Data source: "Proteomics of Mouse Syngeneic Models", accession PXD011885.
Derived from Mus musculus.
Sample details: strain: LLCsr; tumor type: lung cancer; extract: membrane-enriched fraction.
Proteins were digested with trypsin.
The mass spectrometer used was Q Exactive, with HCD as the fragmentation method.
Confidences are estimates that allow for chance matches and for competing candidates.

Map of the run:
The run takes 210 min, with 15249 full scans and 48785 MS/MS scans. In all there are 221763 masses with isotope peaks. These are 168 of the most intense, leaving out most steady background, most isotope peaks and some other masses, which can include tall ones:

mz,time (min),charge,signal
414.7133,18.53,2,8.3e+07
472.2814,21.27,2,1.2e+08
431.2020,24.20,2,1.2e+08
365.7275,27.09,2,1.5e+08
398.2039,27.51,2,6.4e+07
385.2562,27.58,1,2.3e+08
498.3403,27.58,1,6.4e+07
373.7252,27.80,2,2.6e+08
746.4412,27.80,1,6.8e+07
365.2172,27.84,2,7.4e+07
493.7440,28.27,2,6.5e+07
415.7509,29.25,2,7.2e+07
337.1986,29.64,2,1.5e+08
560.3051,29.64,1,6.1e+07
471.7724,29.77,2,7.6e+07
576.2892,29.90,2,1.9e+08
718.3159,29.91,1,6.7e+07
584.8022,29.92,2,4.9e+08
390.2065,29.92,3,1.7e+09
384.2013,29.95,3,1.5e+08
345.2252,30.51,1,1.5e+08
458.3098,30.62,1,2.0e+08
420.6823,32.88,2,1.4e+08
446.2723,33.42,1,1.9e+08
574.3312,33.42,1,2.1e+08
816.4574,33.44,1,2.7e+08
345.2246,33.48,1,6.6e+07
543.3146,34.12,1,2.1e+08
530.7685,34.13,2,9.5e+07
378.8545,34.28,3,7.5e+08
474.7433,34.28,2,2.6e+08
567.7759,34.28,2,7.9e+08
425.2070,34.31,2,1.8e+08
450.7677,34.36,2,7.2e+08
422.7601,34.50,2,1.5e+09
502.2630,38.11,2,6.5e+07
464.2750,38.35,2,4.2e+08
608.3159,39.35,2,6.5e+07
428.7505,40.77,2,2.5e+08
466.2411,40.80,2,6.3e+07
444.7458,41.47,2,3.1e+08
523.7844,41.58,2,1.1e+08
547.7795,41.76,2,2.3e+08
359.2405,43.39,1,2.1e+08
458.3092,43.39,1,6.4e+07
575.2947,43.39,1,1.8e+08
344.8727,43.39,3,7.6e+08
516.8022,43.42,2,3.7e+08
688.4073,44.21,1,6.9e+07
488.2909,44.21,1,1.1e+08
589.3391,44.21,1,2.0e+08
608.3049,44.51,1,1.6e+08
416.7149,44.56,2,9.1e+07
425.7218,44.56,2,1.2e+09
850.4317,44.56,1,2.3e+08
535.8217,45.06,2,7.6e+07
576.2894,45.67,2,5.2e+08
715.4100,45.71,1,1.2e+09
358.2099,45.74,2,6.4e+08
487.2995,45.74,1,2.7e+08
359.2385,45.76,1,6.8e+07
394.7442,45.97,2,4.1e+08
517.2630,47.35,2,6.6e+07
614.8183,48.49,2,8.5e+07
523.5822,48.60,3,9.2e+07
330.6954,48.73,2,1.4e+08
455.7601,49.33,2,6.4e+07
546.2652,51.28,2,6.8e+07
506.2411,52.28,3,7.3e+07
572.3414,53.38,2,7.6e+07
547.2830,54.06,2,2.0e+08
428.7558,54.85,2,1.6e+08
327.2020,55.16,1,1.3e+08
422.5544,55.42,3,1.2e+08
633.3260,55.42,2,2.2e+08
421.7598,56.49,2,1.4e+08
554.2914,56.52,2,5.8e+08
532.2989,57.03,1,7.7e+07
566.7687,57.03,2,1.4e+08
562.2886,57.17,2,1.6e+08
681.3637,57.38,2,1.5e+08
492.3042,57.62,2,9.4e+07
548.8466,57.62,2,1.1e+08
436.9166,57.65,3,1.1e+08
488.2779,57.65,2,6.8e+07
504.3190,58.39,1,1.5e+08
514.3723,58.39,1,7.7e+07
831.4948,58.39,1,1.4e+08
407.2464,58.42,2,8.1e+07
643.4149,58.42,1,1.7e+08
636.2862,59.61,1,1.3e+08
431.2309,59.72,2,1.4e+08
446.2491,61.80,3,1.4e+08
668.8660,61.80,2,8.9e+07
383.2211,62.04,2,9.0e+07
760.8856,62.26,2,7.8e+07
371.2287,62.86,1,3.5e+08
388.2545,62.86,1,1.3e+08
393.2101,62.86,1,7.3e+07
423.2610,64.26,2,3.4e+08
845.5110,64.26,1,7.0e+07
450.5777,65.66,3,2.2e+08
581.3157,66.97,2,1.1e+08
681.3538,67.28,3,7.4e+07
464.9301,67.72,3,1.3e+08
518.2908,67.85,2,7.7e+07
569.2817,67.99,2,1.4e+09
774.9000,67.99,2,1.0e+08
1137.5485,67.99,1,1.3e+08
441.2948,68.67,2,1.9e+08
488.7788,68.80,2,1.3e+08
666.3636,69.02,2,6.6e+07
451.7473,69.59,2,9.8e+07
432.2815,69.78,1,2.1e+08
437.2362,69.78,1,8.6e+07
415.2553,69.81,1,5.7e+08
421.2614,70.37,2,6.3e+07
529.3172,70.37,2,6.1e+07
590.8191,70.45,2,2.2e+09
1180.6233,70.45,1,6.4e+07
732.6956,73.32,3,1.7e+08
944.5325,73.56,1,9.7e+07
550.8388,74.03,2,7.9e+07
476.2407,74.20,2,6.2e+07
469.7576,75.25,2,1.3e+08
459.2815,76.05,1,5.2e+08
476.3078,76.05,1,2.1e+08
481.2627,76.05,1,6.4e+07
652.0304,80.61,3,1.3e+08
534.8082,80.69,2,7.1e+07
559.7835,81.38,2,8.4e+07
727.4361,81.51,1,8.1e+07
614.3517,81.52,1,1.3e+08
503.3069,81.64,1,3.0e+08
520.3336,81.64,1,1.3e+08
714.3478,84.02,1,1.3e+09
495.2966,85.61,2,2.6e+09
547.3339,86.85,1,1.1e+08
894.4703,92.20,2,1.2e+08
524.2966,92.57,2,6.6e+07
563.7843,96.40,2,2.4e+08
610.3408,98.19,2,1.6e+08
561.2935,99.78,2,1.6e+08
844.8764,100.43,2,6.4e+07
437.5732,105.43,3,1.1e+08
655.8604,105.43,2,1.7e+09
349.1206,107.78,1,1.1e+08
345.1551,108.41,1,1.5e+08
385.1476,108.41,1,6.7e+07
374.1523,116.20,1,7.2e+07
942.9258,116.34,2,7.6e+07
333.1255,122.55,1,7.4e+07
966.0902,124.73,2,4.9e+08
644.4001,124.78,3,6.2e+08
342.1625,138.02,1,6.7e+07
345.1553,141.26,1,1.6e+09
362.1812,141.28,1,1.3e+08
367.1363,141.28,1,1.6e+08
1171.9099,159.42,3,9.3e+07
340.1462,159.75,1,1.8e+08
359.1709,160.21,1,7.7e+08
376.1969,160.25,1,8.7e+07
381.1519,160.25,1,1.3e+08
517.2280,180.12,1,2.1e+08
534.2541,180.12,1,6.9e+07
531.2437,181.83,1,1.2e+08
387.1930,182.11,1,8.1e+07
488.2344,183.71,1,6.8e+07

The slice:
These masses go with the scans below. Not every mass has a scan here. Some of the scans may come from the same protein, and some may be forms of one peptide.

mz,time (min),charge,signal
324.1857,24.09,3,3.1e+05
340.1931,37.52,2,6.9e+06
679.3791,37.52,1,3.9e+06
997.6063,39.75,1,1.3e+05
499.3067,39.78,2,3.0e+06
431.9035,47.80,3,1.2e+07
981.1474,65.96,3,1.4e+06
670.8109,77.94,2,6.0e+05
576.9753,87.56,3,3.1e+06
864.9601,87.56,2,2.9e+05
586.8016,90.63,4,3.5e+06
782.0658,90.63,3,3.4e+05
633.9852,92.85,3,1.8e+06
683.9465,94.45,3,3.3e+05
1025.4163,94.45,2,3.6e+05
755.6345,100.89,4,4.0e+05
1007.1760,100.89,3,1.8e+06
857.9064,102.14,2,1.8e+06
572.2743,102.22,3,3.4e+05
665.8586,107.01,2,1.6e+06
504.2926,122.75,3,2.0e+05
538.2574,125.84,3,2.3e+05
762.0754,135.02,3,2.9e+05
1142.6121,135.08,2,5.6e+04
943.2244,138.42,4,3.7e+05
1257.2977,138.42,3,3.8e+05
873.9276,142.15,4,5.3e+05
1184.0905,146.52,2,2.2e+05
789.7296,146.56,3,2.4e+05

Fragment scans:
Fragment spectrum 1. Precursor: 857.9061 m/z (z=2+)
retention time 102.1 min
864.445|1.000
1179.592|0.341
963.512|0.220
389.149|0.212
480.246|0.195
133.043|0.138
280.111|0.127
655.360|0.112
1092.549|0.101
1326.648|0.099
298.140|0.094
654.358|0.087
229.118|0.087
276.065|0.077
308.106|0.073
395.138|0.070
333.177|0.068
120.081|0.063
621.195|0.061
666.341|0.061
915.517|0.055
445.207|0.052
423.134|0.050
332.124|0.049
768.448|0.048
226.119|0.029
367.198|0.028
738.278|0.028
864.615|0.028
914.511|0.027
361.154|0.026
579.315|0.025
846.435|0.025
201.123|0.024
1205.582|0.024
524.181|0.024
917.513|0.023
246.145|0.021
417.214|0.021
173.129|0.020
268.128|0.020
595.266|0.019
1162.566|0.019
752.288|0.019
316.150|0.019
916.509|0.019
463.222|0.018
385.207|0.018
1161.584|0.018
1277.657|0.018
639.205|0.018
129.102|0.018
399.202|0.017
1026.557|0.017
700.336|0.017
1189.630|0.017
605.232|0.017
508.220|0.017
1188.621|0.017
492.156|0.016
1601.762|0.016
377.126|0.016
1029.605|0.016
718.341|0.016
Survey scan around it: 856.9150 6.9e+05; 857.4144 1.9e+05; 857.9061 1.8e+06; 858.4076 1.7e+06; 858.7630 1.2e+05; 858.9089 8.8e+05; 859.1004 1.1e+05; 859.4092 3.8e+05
Identified fragments: 333.18 = y(3)+ +GEK, 480.25 = y(4)+ +F, 579.32 = y(5)+ +V, 666.34 = y(6)+ +S, 864.45 = y(8)+ +PT, 963.51 = y(9)+ +V, 1092.55 = y(10)+ +E, 1179.59 = y(11)+ +S, 1326.65 = y(12)+ +F, 229.12 = b(2)+ +ID, 389.15 = b(3)+ +C[+57.0215], 752.29 = b(6)+ +FSE, 129.10 = y(1)-H2O+, 316.15 = y(3)-NH3+, 463.22 = y(4)-NH3+, 846.44 = y(8)-H2O+, 1161.58 = y(11)-H2O+, 1162.57 = y(11)-NH3+, 605.23 = b(5)-H2O+, 201.12 = a(2)+, 361.15 = a(3)+, 276.07 = internal DC[+57.0215], 280.11 = internal C[+57.0215]F-CO, 308.11 = internal C[+57.0215]F, 377.13 = internal C[+57.0215]FS-H2O, 385.21 = internal VPTS, 395.14 = internal C[+57.0215]FS, 423.13 = internal DC[+57.0215]F, 524.18 = internal C[+57.0215]FSE, 120.08 = Imm-F, 133.04 = Imm-C(cam)
Sequence: IDC[+57.0215]FSEVPTSVFGEK (near certain)
Source protein: Nucleolar protein 56 (Nop56, Q9D6Z1)

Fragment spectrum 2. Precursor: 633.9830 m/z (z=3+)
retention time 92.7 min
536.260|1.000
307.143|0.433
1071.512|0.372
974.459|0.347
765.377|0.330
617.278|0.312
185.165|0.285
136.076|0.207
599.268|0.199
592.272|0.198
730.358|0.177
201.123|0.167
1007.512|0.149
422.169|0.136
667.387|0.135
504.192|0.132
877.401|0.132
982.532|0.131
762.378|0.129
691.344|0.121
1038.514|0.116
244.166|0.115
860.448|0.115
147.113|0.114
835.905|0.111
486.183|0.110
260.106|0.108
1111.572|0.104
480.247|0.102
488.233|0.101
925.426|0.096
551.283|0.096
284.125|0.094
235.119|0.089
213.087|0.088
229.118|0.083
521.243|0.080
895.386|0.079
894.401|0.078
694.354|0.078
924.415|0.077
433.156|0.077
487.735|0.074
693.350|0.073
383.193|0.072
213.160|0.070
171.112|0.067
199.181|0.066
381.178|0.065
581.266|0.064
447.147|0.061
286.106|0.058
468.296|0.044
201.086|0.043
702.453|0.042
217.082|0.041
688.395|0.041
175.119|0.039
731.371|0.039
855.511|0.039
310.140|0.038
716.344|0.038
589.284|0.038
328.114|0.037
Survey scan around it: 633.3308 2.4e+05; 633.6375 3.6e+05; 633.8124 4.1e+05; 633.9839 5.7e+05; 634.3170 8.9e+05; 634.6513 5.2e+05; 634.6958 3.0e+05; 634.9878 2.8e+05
Identified fragments: 147.11 = y(1)+ +K, 307.14 = y(2)+ +C[+57.0215], 422.17 = y(3)+ +D, 521.24 = y(4)+ +V, 592.27 = y(5)+ +A, 691.34 = y(6)+ +V, 762.38 = y(7)+ +A, 877.40 = y(8)+ +D, 974.46 = y(9)+ +P, 487.74 = y(9)++, 1071.51 = y(10)+ +P, 536.26 = y(10)++, 433.16 = b(4)+, 504.19 = b(5)+ +A, 617.28 = b(6)+ +L, 730.36 = b(7)+ +I, 286.11 = b(3)-H2O+, 486.18 = b(5)-H2O+, 599.27 = b(6)-H2O+, 589.28 = a(6)+, 171.11 = internal AV, 201.09 = internal EA, 213.09 = internal PD, 217.08 = internal SE, 284.13 = internal PDA, 310.14 = internal PPD, 381.18 = internal PPDA, 383.19 = internal PDAV, 480.25 = internal PPDAV, 551.28 = internal PPDAVA
Sequence: SSEEALIVPPDAVAVDC[+57.0215]K (near certain)
Source protein: Integral membrane protein 2B (Itm2b, O89051)
Likely also present: LVQDYGLESEVAQHLAK (3+, m/z 634.00): 213.16 = b(2)+, 468.30 = y(4)+, 667.39 = y(6)+, 982.53 = y(9)+, 1111.57 = y(10)+

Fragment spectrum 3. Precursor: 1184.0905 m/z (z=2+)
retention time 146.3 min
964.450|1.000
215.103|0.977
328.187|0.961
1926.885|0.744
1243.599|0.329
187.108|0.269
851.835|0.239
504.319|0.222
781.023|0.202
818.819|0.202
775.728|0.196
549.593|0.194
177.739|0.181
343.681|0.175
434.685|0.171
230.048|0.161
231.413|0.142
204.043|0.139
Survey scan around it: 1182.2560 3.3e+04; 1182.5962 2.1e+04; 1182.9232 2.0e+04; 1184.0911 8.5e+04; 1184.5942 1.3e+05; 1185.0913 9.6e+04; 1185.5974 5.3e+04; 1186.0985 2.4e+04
Identified fragments: 504.32 = y(4)+, 1243.60 = y(10)+, 1926.89 = y(16)+, 215.10 = b(2)+ +DV, 328.19 = b(3)+ +L, 187.11 = a(2)+
Sequence: DVLLPGEWDVC[+57.0215]VTSYEMLIK (very likely)
Source protein: SWI/SNF-related matrix-associated actin-dependent regulator of chromatin subfamily A member 5 (Smarca5, Q91ZW3)

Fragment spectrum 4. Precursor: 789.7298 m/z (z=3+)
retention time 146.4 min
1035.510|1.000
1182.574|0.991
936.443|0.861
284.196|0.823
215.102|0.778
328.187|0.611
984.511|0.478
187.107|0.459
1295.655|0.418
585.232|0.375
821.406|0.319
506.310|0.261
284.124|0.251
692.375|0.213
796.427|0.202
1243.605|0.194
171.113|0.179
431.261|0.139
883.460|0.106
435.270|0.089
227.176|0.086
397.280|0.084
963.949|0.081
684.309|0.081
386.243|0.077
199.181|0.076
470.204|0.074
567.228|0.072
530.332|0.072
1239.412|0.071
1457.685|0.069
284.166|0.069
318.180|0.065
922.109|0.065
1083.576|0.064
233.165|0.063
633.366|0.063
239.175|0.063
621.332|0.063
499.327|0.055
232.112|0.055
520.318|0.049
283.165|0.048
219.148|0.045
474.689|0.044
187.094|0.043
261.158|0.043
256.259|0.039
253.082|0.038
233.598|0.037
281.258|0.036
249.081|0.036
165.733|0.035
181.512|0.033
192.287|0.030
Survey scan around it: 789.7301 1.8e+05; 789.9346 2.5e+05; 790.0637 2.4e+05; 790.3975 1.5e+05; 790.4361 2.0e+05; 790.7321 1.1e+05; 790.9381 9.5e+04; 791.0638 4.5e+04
The same neutral mass as scan 3, at another charge and at about the same time. The peaks in common include scan 3's b(2)+, b(3)+ and y(10)+.
Identified fragments: 633.37 = y(5)+, 796.43 = y(6)+ +Y, 883.46 = y(7)+ +S, 984.51 = y(8)+ +T, 1083.58 = y(9)+ +V, 1243.61 = y(10)+ +C[+57.0215], 963.95 = y(16)++, 215.10 = b(2)+ +DV, 328.19 = b(3)+ +L, 520.32 = b(5)-H2O+, 187.11 = a(2)+, 284.12 = internal PGE, 470.20 = internal PGEW, 585.23 = internal PGEWD
Sequence: DVLLPGEWDVC[+57.0215]VTSYEMLIK (near certain)
Source protein: SWI/SNF-related matrix-associated actin-dependent regulator of chromatin subfamily A member 5 (Smarca5, Q91ZW3)
Likely also present: GLLLFVDEADAFLR (2+, m/z 789.93): 171.11 = b(2)+, 284.20 = b(3)+, 397.28 = b(4)+, 435.27 = y(3)+, 506.31 = y(4)+, 621.33 = y(5)+, 692.38 = y(6)+, 936.44 = y(8)+, 1035.51 = y(9)+, 1182.57 = y(10)+, 1295.66 = y(11)+

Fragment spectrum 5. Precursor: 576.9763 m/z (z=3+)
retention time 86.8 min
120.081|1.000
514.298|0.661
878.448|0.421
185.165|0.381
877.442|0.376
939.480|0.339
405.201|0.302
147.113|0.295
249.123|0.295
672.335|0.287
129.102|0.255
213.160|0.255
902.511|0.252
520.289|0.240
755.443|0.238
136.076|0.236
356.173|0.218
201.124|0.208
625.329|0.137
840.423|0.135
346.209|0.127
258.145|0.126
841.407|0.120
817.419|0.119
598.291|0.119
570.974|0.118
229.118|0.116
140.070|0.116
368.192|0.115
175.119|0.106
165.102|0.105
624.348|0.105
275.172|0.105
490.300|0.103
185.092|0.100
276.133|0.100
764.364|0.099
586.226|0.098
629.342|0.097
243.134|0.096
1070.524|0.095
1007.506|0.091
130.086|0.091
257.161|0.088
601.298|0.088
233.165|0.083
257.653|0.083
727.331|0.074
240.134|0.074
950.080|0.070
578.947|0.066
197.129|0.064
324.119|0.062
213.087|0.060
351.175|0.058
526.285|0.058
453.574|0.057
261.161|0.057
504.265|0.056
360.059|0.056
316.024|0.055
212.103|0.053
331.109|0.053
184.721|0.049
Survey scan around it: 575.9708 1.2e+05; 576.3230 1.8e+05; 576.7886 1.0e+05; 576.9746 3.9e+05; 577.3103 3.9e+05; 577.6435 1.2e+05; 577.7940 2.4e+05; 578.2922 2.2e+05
Identified fragments: 147.11 = y(1)+ +K, 275.17 = y(2)+ +Q, 346.21 = y(3)+ +A, 514.30 = y(5)+ +PA, 257.65 = y(5)++, 755.44 = y(7)+ +IQ, 902.51 = y(8)+ +F, 520.29 = y(9)++ +H, 629.34 = y(11)++ +FA, 129.10 = y(1)-H2O+, 130.09 = y(1)-NH3+, 257.16 = y(2)-H2O+, 258.15 = y(2)-NH3+, 625.33 = y(6)-NH3+, 212.10 = b(2)-H2O+, 213.09 = b(2)-NH3+, 601.30 = b(5)-H2O+, 672.34 = b(6)-H2O+, 405.20 = b(7)-H2O++, 1070.52 = b(9)-NH3+, 570.97 = prec-H2O+++, 233.17 = internal LF-CO, 240.13 = internal PAA, 243.13 = internal EL, 261.16 = internal LF, 356.17 = internal FAH, 368.19 = internal QPAA, 120.08 = Imm-F
Sequence: QTELFAHFIQPAAQK (near certain)
Source protein: SWI/SNF-related matrix-associated actin-dependent regulator of chromatin subfamily A member 5 (Smarca5, Q91ZW3)

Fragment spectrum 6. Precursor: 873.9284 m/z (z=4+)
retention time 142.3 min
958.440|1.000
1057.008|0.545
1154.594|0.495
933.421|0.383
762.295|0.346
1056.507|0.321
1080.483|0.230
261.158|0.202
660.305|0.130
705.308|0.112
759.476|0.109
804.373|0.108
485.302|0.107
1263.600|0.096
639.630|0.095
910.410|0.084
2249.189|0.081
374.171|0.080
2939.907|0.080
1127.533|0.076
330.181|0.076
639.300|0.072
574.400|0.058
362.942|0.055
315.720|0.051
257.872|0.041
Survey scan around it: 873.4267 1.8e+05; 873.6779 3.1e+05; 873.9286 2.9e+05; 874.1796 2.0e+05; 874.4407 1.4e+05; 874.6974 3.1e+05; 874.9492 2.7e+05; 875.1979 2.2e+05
Identified fragments: 660.31 = y(5)+, 1154.59 = y(10)+, 958.44 = y(17)++, 639.30 = y(17)+++, 1056.51 = y(19)++ +PV, 261.16 = b(2)+ +IF, 705.31 = b(6)+, 804.37 = b(7)+ +V, 933.42 = b(8)+ +E, 1080.48 = b(9)+ +F, 374.17 = internal PEF, 639.63 = y(17)+++ isotope, 1057.01 = y(19)++ isotope
Sequence: IFEEDAVEFISVPVPEFADSDPANIVHDFNK isolated at M+2 (very likely)
Source protein: Integral membrane protein 2B (Itm2b, O89051)

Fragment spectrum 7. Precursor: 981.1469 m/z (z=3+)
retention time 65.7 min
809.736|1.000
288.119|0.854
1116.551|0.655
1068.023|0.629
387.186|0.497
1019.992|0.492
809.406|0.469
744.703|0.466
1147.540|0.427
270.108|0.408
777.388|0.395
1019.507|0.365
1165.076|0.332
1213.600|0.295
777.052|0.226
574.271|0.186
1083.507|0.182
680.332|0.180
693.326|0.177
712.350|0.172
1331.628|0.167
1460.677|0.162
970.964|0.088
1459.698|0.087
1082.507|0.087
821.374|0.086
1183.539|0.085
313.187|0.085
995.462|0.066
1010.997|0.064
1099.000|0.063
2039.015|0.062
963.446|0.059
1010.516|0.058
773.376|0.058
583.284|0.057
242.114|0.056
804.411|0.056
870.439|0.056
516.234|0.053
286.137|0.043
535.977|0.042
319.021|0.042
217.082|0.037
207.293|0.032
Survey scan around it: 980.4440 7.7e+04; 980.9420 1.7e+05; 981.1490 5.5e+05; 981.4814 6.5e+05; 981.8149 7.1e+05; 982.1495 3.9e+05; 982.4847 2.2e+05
Identified fragments: 693.33 = y(8)+, 821.37 = y(10)+ +GA, 963.45 = y(12)+ +AA, 1147.54 = y(14)+ +PS, 574.27 = y(14)++, 1459.70 = y(17)+ +PSK, 809.41 = y(19)++ +SA, 970.96 = y(22)++ +PPE, 1019.51 = y(23)++ +P, 1068.02 = y(24)++ +P, 1116.55 = y(25)++ +P, 1165.08 = y(26)++ +P, 1213.60 = y(27)++ +P, 217.08 = b(2)+ +[+42.0106]-SS, 288.12 = b(3)+ +A, 387.19 = b(4)+ +V, 516.23 = b(5)+ +E, 1011.00 = y(23)-NH3++, 270.11 = b(3)-H2O+, 313.19 = internal PSK
Sequence: [+42.0106]-SSAVEPPPPPPPESAPSKPSAAGAGGSSSGNK (very likely)
Source protein: SWI/SNF-related matrix-associated actin-dependent regulator of chromatin subfamily A member 5 (Smarca5, Q91ZW3)

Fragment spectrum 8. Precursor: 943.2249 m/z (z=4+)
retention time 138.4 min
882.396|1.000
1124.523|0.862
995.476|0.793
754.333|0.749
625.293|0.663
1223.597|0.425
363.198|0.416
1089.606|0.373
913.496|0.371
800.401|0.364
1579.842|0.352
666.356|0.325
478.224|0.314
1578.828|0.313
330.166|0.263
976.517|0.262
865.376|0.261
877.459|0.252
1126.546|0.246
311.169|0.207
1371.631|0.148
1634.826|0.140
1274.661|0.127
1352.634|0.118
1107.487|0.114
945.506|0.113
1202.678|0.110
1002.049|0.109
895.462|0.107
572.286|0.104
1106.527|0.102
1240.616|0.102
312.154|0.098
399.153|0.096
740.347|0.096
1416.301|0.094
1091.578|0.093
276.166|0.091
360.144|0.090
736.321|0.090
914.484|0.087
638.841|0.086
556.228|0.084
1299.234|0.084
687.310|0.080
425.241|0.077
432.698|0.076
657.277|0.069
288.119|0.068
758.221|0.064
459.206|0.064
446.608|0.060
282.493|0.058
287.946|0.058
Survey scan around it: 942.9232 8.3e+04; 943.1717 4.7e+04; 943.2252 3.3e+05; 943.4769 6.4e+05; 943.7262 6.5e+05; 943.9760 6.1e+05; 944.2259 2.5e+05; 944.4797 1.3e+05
Identified fragments: 276.17 = y(2)+ +TR, 363.20 = y(3)+ +S, 478.22 = y(4)+ +D, 625.29 = y(5)+ +F, 754.33 = y(6)+ +E, 882.40 = y(7)+ +Q, 995.48 = y(8)+ +L, 1124.52 = y(9)+ +E, 1223.60 = y(10)+ +V, 1352.63 = y(11)+ +E, 330.17 = b(3)+ +LSE, 572.29 = b(5)+ +LE, 687.31 = b(6)+ +D, 800.40 = b(7)+ +L, 913.50 = b(8)+ +L, 1578.83 = b(14)+, 895.46 = b(16)++ +PN, 736.32 = y(6)-H2O+, 865.38 = y(7)-NH3+, 432.70 = y(7)-H2O++, 1106.53 = y(9)-H2O+, 1107.49 = y(9)-NH3+, 312.15 = b(3)-H2O+, 425.24 = b(4)-H2O+, 288.12 = internal GET, 311.17 = internal VPN, 459.21 = internal SELE, 666.36 = internal PSRPEV, 1579.84 = b(14)+ isotope
Sequence: LSELEDLLPSRPEVPNVIGETEEVELQEFDSTR (near certain)
Source protein: DnaJ homolog subfamily A member 2 (Dnaja2, Q9QYJ0)

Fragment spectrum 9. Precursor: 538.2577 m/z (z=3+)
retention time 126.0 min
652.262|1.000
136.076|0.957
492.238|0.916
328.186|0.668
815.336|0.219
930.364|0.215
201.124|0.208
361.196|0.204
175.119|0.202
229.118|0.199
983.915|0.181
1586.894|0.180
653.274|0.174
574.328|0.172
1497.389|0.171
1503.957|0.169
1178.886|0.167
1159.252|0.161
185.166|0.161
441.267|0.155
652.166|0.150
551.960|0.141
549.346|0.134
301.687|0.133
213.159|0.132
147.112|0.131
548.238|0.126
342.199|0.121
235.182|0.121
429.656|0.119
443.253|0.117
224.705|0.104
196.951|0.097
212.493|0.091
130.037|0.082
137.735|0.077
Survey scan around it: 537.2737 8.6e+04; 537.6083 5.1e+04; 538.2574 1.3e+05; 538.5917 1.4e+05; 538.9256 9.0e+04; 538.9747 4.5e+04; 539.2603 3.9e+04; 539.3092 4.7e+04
Identified fragments: 175.12 = y(1)+ +R, 361.20 = y(2)+ +W, 492.24 = y(3)+ +M, 652.26 = y(4)+ +C[+57.0215], 815.34 = y(5)+ +Y, 930.36 = y(6)+ +D, 213.16 = b(2)+ +VL, 328.19 = b(3)+ +D, 441.27 = b(4)+ +I, 185.17 = a(2)+, 201.12 = internal LD-CO, 229.12 = internal LD, 136.08 = Imm-Y
Sequence: VLDILEDYC[+57.0215]MWR (near certain)
Source protein: SWI/SNF-related matrix-associated actin-dependent regulator of chromatin subfamily A member 5 (Smarca5, Q91ZW3)

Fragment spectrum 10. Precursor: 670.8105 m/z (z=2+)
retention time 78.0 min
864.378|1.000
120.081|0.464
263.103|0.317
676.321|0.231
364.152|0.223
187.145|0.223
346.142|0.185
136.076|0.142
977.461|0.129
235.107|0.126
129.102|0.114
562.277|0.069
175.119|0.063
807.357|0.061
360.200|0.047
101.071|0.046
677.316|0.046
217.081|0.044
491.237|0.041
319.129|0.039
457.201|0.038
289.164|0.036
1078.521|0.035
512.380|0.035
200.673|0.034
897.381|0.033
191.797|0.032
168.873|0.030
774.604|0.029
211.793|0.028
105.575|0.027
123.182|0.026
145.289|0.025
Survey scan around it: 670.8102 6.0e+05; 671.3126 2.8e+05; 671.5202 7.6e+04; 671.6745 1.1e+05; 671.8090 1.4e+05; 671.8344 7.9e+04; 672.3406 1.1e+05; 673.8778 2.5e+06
Identified fragments: 175.12 = y(1)+ +R, 289.16 = y(2)+ +N, 360.20 = y(3)+ +A, 491.24 = y(4)+ +M, 562.28 = y(5)+ +A, 676.32 = y(6)+ +N, 807.36 = y(7)+ +M, 864.38 = y(8)+ +G, 977.46 = y(9)+ +I, 1078.52 = y(10)+ +T, 263.10 = b(2)+ +FD, 364.15 = b(3)+ +T, 346.14 = b(3)-H2O+, 235.11 = a(2)+, 217.08 = internal DT, 120.08 = Imm-F
Sequence: FDTIGMNAMANR (near certain)
Source protein: CCAAT/enhancer-binding protein zeta (Cebpz, P53569)

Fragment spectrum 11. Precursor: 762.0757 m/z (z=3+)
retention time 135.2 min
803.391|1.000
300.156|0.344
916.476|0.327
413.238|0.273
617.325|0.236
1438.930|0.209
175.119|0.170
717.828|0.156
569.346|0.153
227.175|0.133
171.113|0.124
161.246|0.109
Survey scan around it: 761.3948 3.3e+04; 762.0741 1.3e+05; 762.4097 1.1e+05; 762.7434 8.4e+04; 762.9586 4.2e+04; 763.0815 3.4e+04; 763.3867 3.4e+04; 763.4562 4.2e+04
Identified fragments: 175.12 = y(1)+ +R, 617.33 = y(5)+, 803.39 = y(7)+ +GE, 916.48 = y(8)+ +L, 171.11 = b(2)+ +AV, 300.16 = b(3)+ +E, 413.24 = b(4)+ +I, 227.18 = internal IL
Sequence: AVEILADIIQNSTLGEAEIER (very likely)
Source protein: Mitochondrial-processing peptidase subunit beta (Pmpcb, Q9CXT8)

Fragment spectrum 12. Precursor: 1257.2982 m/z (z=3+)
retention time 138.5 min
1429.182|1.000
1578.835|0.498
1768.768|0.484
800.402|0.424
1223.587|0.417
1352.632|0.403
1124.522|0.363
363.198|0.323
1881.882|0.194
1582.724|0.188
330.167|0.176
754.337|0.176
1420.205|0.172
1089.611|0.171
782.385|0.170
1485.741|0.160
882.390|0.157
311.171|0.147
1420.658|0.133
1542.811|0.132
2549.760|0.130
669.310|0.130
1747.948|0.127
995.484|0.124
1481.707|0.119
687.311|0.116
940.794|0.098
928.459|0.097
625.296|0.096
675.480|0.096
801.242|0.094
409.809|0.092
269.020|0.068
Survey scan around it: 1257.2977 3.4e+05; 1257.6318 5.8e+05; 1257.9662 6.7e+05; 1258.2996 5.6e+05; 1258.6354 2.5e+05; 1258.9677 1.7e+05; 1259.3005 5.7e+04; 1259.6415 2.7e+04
The same neutral mass as scan 8, at another charge and at about the same time. The peaks in common include that scan's y(3)+, y(5)+, y(6)+, y(7)+, y(8)+, y(9)+, y(10)+ and y(11)+.
Identified fragments: 363.20 = y(3)+ +STR, 625.30 = y(5)+ +FD, 754.34 = y(6)+ +E, 882.39 = y(7)+ +Q, 995.48 = y(8)+ +L, 1124.52 = y(9)+ +E, 1223.59 = y(10)+ +V, 1352.63 = y(11)+ +E, 1582.72 = y(13)+ +TE, 1768.77 = y(15)+ +GE, 1881.88 = y(16)+ +I, 1429.18 = y(25)++, 1485.74 = y(26)++ +L, 330.17 = b(3)+ +LSE, 687.31 = b(6)+ +LED, 800.40 = b(7)+ +L, 1578.84 = b(14)+, 1420.21 = y(25)-H2O++, 669.31 = b(6)-H2O+, 782.39 = b(7)-H2O+, 311.17 = internal VPN
Sequence: LSELEDLLPSRPEVPNVIGETEEVELQEFDSTR (near certain)
Source protein: DnaJ homolog subfamily A member 2 (Dnaja2, Q9QYJ0)

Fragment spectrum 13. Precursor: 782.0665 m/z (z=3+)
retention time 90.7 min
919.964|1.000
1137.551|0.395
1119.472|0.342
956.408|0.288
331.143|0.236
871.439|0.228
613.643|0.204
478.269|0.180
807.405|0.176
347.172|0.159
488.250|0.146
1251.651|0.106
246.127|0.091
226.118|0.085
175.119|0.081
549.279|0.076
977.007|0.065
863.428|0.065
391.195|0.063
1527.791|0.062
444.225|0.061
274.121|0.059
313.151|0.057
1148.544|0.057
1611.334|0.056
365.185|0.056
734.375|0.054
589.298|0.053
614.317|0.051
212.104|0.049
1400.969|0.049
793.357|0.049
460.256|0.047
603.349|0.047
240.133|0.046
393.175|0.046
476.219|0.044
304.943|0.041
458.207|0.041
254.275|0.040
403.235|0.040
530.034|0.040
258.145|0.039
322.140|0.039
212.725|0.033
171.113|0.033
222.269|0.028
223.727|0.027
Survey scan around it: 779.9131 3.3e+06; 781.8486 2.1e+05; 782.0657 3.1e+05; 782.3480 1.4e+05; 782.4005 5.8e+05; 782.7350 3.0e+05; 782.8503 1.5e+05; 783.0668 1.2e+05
Identified fragments: 175.12 = y(1)+ +R, 391.20 = y(3)+ +TD, 603.35 = y(5)+ +VI, 734.38 = y(6)+ +M, 871.44 = y(7)+ +H, 1137.55 = y(9)+ +HE, 807.41 = y(13)++, 919.96 = y(15)++ +PQ, 393.18 = b(4)+, 212.10 = b(3)-H2O+, 488.25 = b(5)-H2O+, 226.12 = internal PQ, 313.15 = internal PQS, 322.14 = internal GTY, 589.30 = internal PQSYL
Sequence: AGTYLPQSYLIHEHMVITDR (very likely)
Source protein: Integral membrane protein 2B (Itm2b, O89051)

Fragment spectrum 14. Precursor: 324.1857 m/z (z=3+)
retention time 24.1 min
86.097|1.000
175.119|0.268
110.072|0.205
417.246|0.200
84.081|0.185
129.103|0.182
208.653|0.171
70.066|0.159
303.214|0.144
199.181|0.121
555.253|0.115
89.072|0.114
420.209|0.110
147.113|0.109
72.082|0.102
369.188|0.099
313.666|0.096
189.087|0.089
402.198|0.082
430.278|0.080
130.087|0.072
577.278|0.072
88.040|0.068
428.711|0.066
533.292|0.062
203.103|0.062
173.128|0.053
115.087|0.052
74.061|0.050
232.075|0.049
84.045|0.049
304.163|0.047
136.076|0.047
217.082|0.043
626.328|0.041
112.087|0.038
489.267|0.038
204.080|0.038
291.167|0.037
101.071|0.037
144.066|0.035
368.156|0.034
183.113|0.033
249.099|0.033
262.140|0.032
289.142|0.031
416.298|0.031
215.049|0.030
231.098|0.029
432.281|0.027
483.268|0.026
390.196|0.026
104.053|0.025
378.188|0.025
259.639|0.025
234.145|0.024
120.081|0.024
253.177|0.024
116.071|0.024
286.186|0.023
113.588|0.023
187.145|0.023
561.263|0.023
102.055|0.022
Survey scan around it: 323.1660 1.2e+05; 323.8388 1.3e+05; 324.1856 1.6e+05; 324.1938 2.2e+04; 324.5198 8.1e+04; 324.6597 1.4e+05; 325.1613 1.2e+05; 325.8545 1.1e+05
Identified fragments: none
Sequence: unidentified

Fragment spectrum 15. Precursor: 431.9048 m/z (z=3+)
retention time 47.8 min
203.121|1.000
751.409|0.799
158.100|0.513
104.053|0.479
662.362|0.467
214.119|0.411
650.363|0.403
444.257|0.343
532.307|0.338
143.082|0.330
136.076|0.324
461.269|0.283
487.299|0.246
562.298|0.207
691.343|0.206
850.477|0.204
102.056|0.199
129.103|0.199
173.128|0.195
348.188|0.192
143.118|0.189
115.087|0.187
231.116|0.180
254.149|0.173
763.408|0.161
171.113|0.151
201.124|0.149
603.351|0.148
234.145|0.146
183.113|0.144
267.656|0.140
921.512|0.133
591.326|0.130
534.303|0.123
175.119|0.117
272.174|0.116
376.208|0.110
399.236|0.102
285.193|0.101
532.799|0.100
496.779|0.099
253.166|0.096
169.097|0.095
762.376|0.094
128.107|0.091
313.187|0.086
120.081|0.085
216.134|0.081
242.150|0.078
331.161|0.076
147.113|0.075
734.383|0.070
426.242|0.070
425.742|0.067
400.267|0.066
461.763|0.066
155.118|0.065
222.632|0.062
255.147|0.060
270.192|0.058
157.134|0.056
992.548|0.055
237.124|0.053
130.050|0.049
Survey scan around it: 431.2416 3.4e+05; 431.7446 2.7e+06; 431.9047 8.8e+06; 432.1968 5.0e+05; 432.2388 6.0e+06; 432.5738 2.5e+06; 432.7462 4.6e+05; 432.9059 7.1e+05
Identified fragments: 175.12 = y(1)+ +R, 272.17 = y(2)+ +P, 400.27 = y(3)+ +K, 487.30 = y(4)+ +S, 650.36 = y(5)+ +Y, 751.41 = y(6)+ +T, 376.21 = y(6)++, 850.48 = y(7)+ +V, 425.74 = y(7)++, 921.51 = y(8)+ +A, 992.55 = y(9)+ +A, 496.78 = y(9)++, 231.12 = b(2)+ +MV, 255.15 = y(2)-NH3+, 734.38 = y(6)-NH3+, 203.12 = a(2)+, 115.09 = internal AA-CO, 143.08 = internal AA, 143.12 = internal VA-CO, 171.11 = internal VA, 173.13 = internal VT-CO, 183.11 = internal VT-H2O, 201.12 = internal VT, 214.12 = internal AAA, 216.13 = internal SK, 242.15 = internal VAA, 313.19 = internal SKP, 104.05 = Imm-M, 136.08 = Imm-Y, 426.24 = y(7)++ isotope
Sequence: MVAAAVTYSKPR (near certain)
Source protein: ATP synthase F(0) complex subunit g, mitochondrial (Atp5mg, Q9CPQ8)

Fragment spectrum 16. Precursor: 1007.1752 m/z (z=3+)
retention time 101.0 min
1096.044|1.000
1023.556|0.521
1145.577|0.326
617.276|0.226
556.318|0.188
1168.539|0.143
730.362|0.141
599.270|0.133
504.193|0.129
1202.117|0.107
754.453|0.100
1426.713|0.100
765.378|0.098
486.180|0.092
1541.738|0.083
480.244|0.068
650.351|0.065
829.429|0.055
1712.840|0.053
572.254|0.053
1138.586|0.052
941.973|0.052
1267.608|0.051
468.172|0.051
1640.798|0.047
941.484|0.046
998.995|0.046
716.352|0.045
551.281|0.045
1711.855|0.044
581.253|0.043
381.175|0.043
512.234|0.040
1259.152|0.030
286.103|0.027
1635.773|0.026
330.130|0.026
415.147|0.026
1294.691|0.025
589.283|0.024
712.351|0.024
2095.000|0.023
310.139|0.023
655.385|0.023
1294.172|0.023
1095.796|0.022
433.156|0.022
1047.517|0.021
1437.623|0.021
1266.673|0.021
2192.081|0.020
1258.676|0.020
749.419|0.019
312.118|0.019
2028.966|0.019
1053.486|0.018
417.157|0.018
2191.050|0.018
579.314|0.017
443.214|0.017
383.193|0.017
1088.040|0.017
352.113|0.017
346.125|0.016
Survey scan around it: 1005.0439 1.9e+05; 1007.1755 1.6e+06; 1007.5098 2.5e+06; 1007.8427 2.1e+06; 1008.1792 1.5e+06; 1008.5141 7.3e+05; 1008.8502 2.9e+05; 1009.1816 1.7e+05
Compared with scan 2, the neutral mass is about 1119.58 Da heavier. Shared peaks include that scan's b(4)+, b(5)+, b(6)+ and b(7)+. Shifted by that mass: scan 2's y(1)+ to 1266.67 (y(12)+ here), y(2)+ to 1426.71 (y(13)+ here), y(3)+ to 1541.74 (y(14)+ here), y(4)+ to 1640.80 (y(15)+ here), y(5)+ to 1711.86 (y(16)+ here).
Identified fragments: 556.32 = y(5)+, 655.39 = y(6)+ +V, 754.45 = y(7)+ +V, 1138.59 = y(11)+, 1266.67 = y(12)+ +K, 1426.71 = y(13)+ +C[+57.0215], 1541.74 = y(14)+ +D, 1640.80 = y(15)+ +V, 1711.86 = y(16)+ +A, 2191.05 = y(21)+, 1096.04 = y(21)++, 1145.58 = y(22)++ +V, 1202.12 = y(23)++ +I, 1258.68 = y(24)++ +L, 1294.17 = y(25)++ +A, 433.16 = b(4)+, 504.19 = b(5)+ +A, 617.28 = b(6)+ +L, 730.36 = b(7)+ +I, 829.43 = b(8)+ +V, 941.48 = b(18)++, 999.00 = b(19)++ +D, 1047.52 = b(20)++ +P, 286.10 = b(3)-H2O+, 415.15 = b(4)-H2O+, 486.18 = b(5)-H2O+, 599.27 = b(6)-H2O+, 712.35 = b(7)-H2O+, 589.28 = a(6)+, 310.14 = internal PPD, 312.12 = internal EEA-H2O, 330.13 = internal EEA, 346.13 = internal SEE, 381.18 = internal PPDA, 383.19 = internal PDAV, 443.21 = internal EEAL, 480.24 = internal PPDAV, 551.28 = internal PPDAVA
Sequence: SSEEALIVPPDAVAVDC[+57.0215]KDPGDVVPVGQR (near certain)
Source protein: Integral membrane protein 2B (Itm2b, O89051)

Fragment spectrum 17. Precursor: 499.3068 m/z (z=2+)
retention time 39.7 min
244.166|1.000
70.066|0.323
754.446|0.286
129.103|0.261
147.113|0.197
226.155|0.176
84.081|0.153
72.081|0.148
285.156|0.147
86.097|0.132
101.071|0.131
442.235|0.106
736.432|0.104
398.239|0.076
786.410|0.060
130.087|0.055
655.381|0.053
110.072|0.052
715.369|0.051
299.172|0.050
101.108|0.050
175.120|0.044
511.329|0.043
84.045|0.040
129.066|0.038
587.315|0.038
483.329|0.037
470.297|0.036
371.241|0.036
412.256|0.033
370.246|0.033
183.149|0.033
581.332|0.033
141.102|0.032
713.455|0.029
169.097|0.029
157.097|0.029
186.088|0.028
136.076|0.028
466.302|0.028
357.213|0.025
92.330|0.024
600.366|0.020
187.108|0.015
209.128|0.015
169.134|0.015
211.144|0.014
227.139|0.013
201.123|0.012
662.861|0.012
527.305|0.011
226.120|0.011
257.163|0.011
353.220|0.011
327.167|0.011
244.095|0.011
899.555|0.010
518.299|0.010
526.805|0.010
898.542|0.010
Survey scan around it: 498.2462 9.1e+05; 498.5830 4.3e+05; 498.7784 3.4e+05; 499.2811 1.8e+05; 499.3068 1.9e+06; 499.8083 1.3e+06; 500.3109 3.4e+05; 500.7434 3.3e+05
Identified fragments: 147.11 = y(1)+ +K, 244.17 = y(2)+ +P, 600.37 = y(5)+ +LKD, 713.46 = y(6)+ +L, 898.54 = y(8)+ +GQ, 157.10 = b(2)+ +VG, 285.16 = b(3)+ +Q, 398.24 = b(4)+ +L, 511.33 = b(5)+ +L, 754.45 = b(7)+ +KD, 130.09 = y(1)-NH3+, 226.16 = y(2)-H2O+, 227.14 = y(2)-NH3+, 412.26 = y(7)-H2O++, 736.43 = b(7)-H2O+, 129.10 = a(2)+, 257.16 = a(3)+, 370.25 = a(4)+, 483.33 = a(5)+, 186.09 = internal GQ, 299.17 = internal GQL, 357.21 = internal LKD, 470.30 = internal LLKD, 70.07 = Imm-P, 72.08 = Imm-V, 84.05 = Imm-Q-NH3, 84.08 = Imm-K-NH3, 86.10 = Imm-L/I, 101.07 = Imm-Q, 101.11 = Imm-K
Sequence: VGQLLKDPK (near certain)
Source protein: ATP synthase peripheral stalk subunit OSCP, mitochondrial (Atp5po, Q9DB20)

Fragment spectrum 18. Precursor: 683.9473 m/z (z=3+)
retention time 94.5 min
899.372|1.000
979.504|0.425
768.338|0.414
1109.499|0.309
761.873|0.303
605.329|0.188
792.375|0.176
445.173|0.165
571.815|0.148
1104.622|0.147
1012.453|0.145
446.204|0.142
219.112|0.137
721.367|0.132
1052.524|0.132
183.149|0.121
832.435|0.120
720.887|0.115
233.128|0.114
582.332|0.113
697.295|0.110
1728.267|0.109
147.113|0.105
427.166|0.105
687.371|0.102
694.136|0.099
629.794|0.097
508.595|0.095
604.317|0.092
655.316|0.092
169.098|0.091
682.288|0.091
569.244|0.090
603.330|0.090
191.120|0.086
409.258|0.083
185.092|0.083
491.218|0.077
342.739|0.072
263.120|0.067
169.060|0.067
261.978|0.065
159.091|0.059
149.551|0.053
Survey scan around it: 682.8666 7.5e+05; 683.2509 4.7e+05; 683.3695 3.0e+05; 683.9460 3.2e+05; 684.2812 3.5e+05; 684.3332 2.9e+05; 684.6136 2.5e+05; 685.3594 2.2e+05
Identified fragments: 147.11 = y(1)+ +K, 569.24 = y(4)+ +C[+57.0215]FD, 697.30 = y(5)+ +Q, 768.34 = y(6)+ +A, 899.37 = y(7)+ +M, 1012.45 = y(8)+ +I, 1109.50 = y(9)+ +P
Sequence: ETMC[+57.0215]SSMNPIMAQC[+57.0215]FDK (very likely)
Source protein: Unconventional myosin-Ic (Myo1c, Q9WTI7)

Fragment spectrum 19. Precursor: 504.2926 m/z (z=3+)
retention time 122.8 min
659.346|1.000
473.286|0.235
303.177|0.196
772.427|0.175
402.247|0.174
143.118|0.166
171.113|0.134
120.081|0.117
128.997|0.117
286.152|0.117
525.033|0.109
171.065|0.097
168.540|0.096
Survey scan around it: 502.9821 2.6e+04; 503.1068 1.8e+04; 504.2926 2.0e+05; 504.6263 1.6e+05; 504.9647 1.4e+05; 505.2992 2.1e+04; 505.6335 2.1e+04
Identified fragments: 303.18 = y(3)+ +GAR, 402.25 = y(4)+ +V, 473.29 = y(5)+ +A, 659.35 = y(7)+ +GE, 772.43 = y(8)+ +I, 171.11 = b(2)+ +VA, 286.15 = y(3)-NH3+, 143.12 = a(2)+
Sequence: VAPSLSALIGEAVGAR (very likely)
Source protein: Nucleolar protein 56 (Nop56, Q9D6Z1)

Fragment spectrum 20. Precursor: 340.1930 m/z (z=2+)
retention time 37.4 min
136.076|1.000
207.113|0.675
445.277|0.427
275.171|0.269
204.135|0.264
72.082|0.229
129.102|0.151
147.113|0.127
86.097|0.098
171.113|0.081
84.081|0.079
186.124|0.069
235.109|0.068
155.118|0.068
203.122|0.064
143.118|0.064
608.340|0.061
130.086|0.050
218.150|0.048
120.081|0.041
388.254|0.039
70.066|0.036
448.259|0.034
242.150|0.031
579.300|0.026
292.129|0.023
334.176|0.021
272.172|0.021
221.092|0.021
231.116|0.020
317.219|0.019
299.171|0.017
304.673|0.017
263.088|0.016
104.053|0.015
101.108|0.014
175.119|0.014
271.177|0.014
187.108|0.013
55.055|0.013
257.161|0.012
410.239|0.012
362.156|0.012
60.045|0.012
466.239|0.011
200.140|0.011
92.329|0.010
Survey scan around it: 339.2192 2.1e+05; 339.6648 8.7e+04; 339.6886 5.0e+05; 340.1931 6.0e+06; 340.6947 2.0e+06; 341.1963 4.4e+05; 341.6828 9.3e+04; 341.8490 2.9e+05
Identified fragments: 147.11 = y(1)+ +K, 204.14 = y(2)+ +G, 275.17 = y(3)+ +A, 388.25 = y(4)+ +L, 445.28 = y(5)+ +G, 608.34 = y(6)+ +Y, 304.67 = y(6)++, 235.11 = b(2)+ +AY, 292.13 = b(3)+ +G, 129.10 = y(1)-H2O+, 130.09 = y(1)-NH3+, 186.12 = y(2)-H2O+, 187.11 = y(2)-NH3+, 257.16 = y(3)-H2O+, 207.11 = a(2)+, 143.12 = internal GL-CO, 171.11 = internal GL, 221.09 = internal YG, 242.15 = internal GLA, 299.17 = internal GLAG, 334.18 = internal YGL, 84.08 = Imm-K-NH3, 86.10 = Imm-L/I, 101.11 = Imm-K, 136.08 = Imm-Y
Sequence: AYGLAGK (near certain)
Source protein: Sodium-coupled neutral amino acid symporter 2 (Slc38a2, Q8CFE6)

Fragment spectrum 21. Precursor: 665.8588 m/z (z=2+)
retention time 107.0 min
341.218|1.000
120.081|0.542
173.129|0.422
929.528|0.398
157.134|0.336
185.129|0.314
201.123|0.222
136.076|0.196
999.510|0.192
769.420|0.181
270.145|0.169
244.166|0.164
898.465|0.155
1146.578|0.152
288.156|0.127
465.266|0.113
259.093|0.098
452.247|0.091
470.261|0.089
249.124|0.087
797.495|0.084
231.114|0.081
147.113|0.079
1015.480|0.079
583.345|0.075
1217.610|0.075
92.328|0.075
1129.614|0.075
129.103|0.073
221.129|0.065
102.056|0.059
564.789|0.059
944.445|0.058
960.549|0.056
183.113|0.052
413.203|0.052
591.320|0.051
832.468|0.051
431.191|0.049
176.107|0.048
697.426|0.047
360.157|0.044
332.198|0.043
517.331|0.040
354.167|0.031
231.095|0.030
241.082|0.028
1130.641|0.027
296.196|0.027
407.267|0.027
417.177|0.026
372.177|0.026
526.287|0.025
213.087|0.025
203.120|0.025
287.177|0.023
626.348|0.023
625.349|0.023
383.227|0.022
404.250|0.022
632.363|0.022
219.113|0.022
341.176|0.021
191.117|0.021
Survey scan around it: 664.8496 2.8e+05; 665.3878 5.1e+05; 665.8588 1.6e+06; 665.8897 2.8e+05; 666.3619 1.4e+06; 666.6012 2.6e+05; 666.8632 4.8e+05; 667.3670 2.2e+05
Identified fragments: 147.11 = y(1)+ +K, 244.17 = y(2)+ +P, 341.22 = y(3)+ +P, 470.26 = y(4)+ +E, 583.35 = y(5)+ +I, 769.42 = y(6)+ +W, 898.47 = y(7)+ +E, 999.51 = y(8)+ +T, 1146.58 = y(9)+ +F, 1217.61 = y(10)+ +A, 185.13 = b(2)+ +IA, 332.20 = b(3)+ +F, 129.10 = y(1)-H2O+, 452.25 = y(4)-H2O+, 564.79 = y(9)-H2O++, 157.13 = a(2)+, 191.12 = internal AF-CO, 219.11 = internal AF, 221.13 = internal FT-CO, 231.11 = internal FT-H2O, 249.12 = internal FT, 417.18 = internal TEW, 102.06 = Imm-E, 120.08 = Imm-F
Sequence: IAFTEWIEPPK (near certain)
Source protein: SWI/SNF-related matrix-associated actin-dependent regulator of chromatin subfamily A member 5 (Smarca5, Q91ZW3)

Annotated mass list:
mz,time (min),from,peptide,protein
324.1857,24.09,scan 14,not assigned,-
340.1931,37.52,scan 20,AYGLAGK,Slc38a2
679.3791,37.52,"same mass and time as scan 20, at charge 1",AYGLAGK,Slc38a2
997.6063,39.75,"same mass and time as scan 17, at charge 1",VGQLLKDPK,Atp5po
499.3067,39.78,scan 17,VGQLLKDPK,Atp5po
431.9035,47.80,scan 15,MVAAAVTYSKPR,Atp5mg
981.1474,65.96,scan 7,[+42.0106]-SSAVEPPPPPPPESAPSKPSAAGAGGSSSGNK,Smarca5
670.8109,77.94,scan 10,FDTIGMNAMANR,Cebpz
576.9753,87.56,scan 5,QTELFAHFIQPAAQK,Smarca5
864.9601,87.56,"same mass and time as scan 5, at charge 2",QTELFAHFIQPAAQK,Smarca5
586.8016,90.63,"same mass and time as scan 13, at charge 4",AGTYLPQSYLIHEHMVITDR,Itm2b
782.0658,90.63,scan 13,AGTYLPQSYLIHEHMVITDR,Itm2b
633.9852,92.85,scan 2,SSEEALIVPPDAVAVDC[+57.0215]K,Itm2b
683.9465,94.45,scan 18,ETMC[+57.0215]SSMNPIMAQC[+57.0215]FDK,Myo1c
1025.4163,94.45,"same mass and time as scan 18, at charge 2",ETMC[+57.0215]SSMNPIMAQC[+57.0215]FDK,Myo1c
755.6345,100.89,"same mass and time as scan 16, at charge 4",SSEEALIVPPDAVAVDC[+57.0215]KDPGDVVPVGQR,Itm2b
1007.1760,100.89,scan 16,SSEEALIVPPDAVAVDC[+57.0215]KDPGDVVPVGQR,Itm2b
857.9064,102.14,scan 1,IDC[+57.0215]FSEVPTSVFGEK,Nop56
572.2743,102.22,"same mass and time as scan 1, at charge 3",IDC[+57.0215]FSEVPTSVFGEK,Nop56
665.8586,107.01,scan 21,IAFTEWIEPPK,Smarca5
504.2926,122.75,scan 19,VAPSLSALIGEAVGAR,Nop56
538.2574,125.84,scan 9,VLDILEDYC[+57.0215]MWR,Smarca5
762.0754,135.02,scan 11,AVEILADIIQNSTLGEAEIER,Pmpcb
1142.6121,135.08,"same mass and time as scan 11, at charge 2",AVEILADIIQNSTLGEAEIER,Pmpcb
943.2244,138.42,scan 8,LSELEDLLPSRPEVPNVIGETEEVELQEFDSTR,Dnaja2
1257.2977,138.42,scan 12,LSELEDLLPSRPEVPNVIGETEEVELQEFDSTR,Dnaja2
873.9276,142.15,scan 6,IFEEDAVEFISVPVPEFADSDPANIVHDFNK isolated at M+2,Itm2b
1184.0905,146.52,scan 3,DVLLPGEWDVC[+57.0215]VTSYEMLIK,Smarca5
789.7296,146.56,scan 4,DVLLPGEWDVC[+57.0215]VTSYEMLIK,Smarca5

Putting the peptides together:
- Scans 1 and 19: 2 peptides of Nucleolar protein 56 (Nop56, Q9D6Z1). These scans cover residues 292-307 and 382-396 of its 580 residues.
- Scans 2, 6, 13 and 16: 4 peptides of Integral membrane protein 2B (Itm2b, O89051). These scans cover residues 22-50, 121-151 and 189-208 of its 266 residues.
- Scans 3, 4, 5, 7, 9 and 21: 5 peptides of SWI/SNF-related matrix-associated actin-dependent regulator of chromatin subfamily A member 5 (Smarca5, Q91ZW3). These scans cover residues 2-33, 97-111, 272-291, 510-521 and 724-734 of its 1051 residues.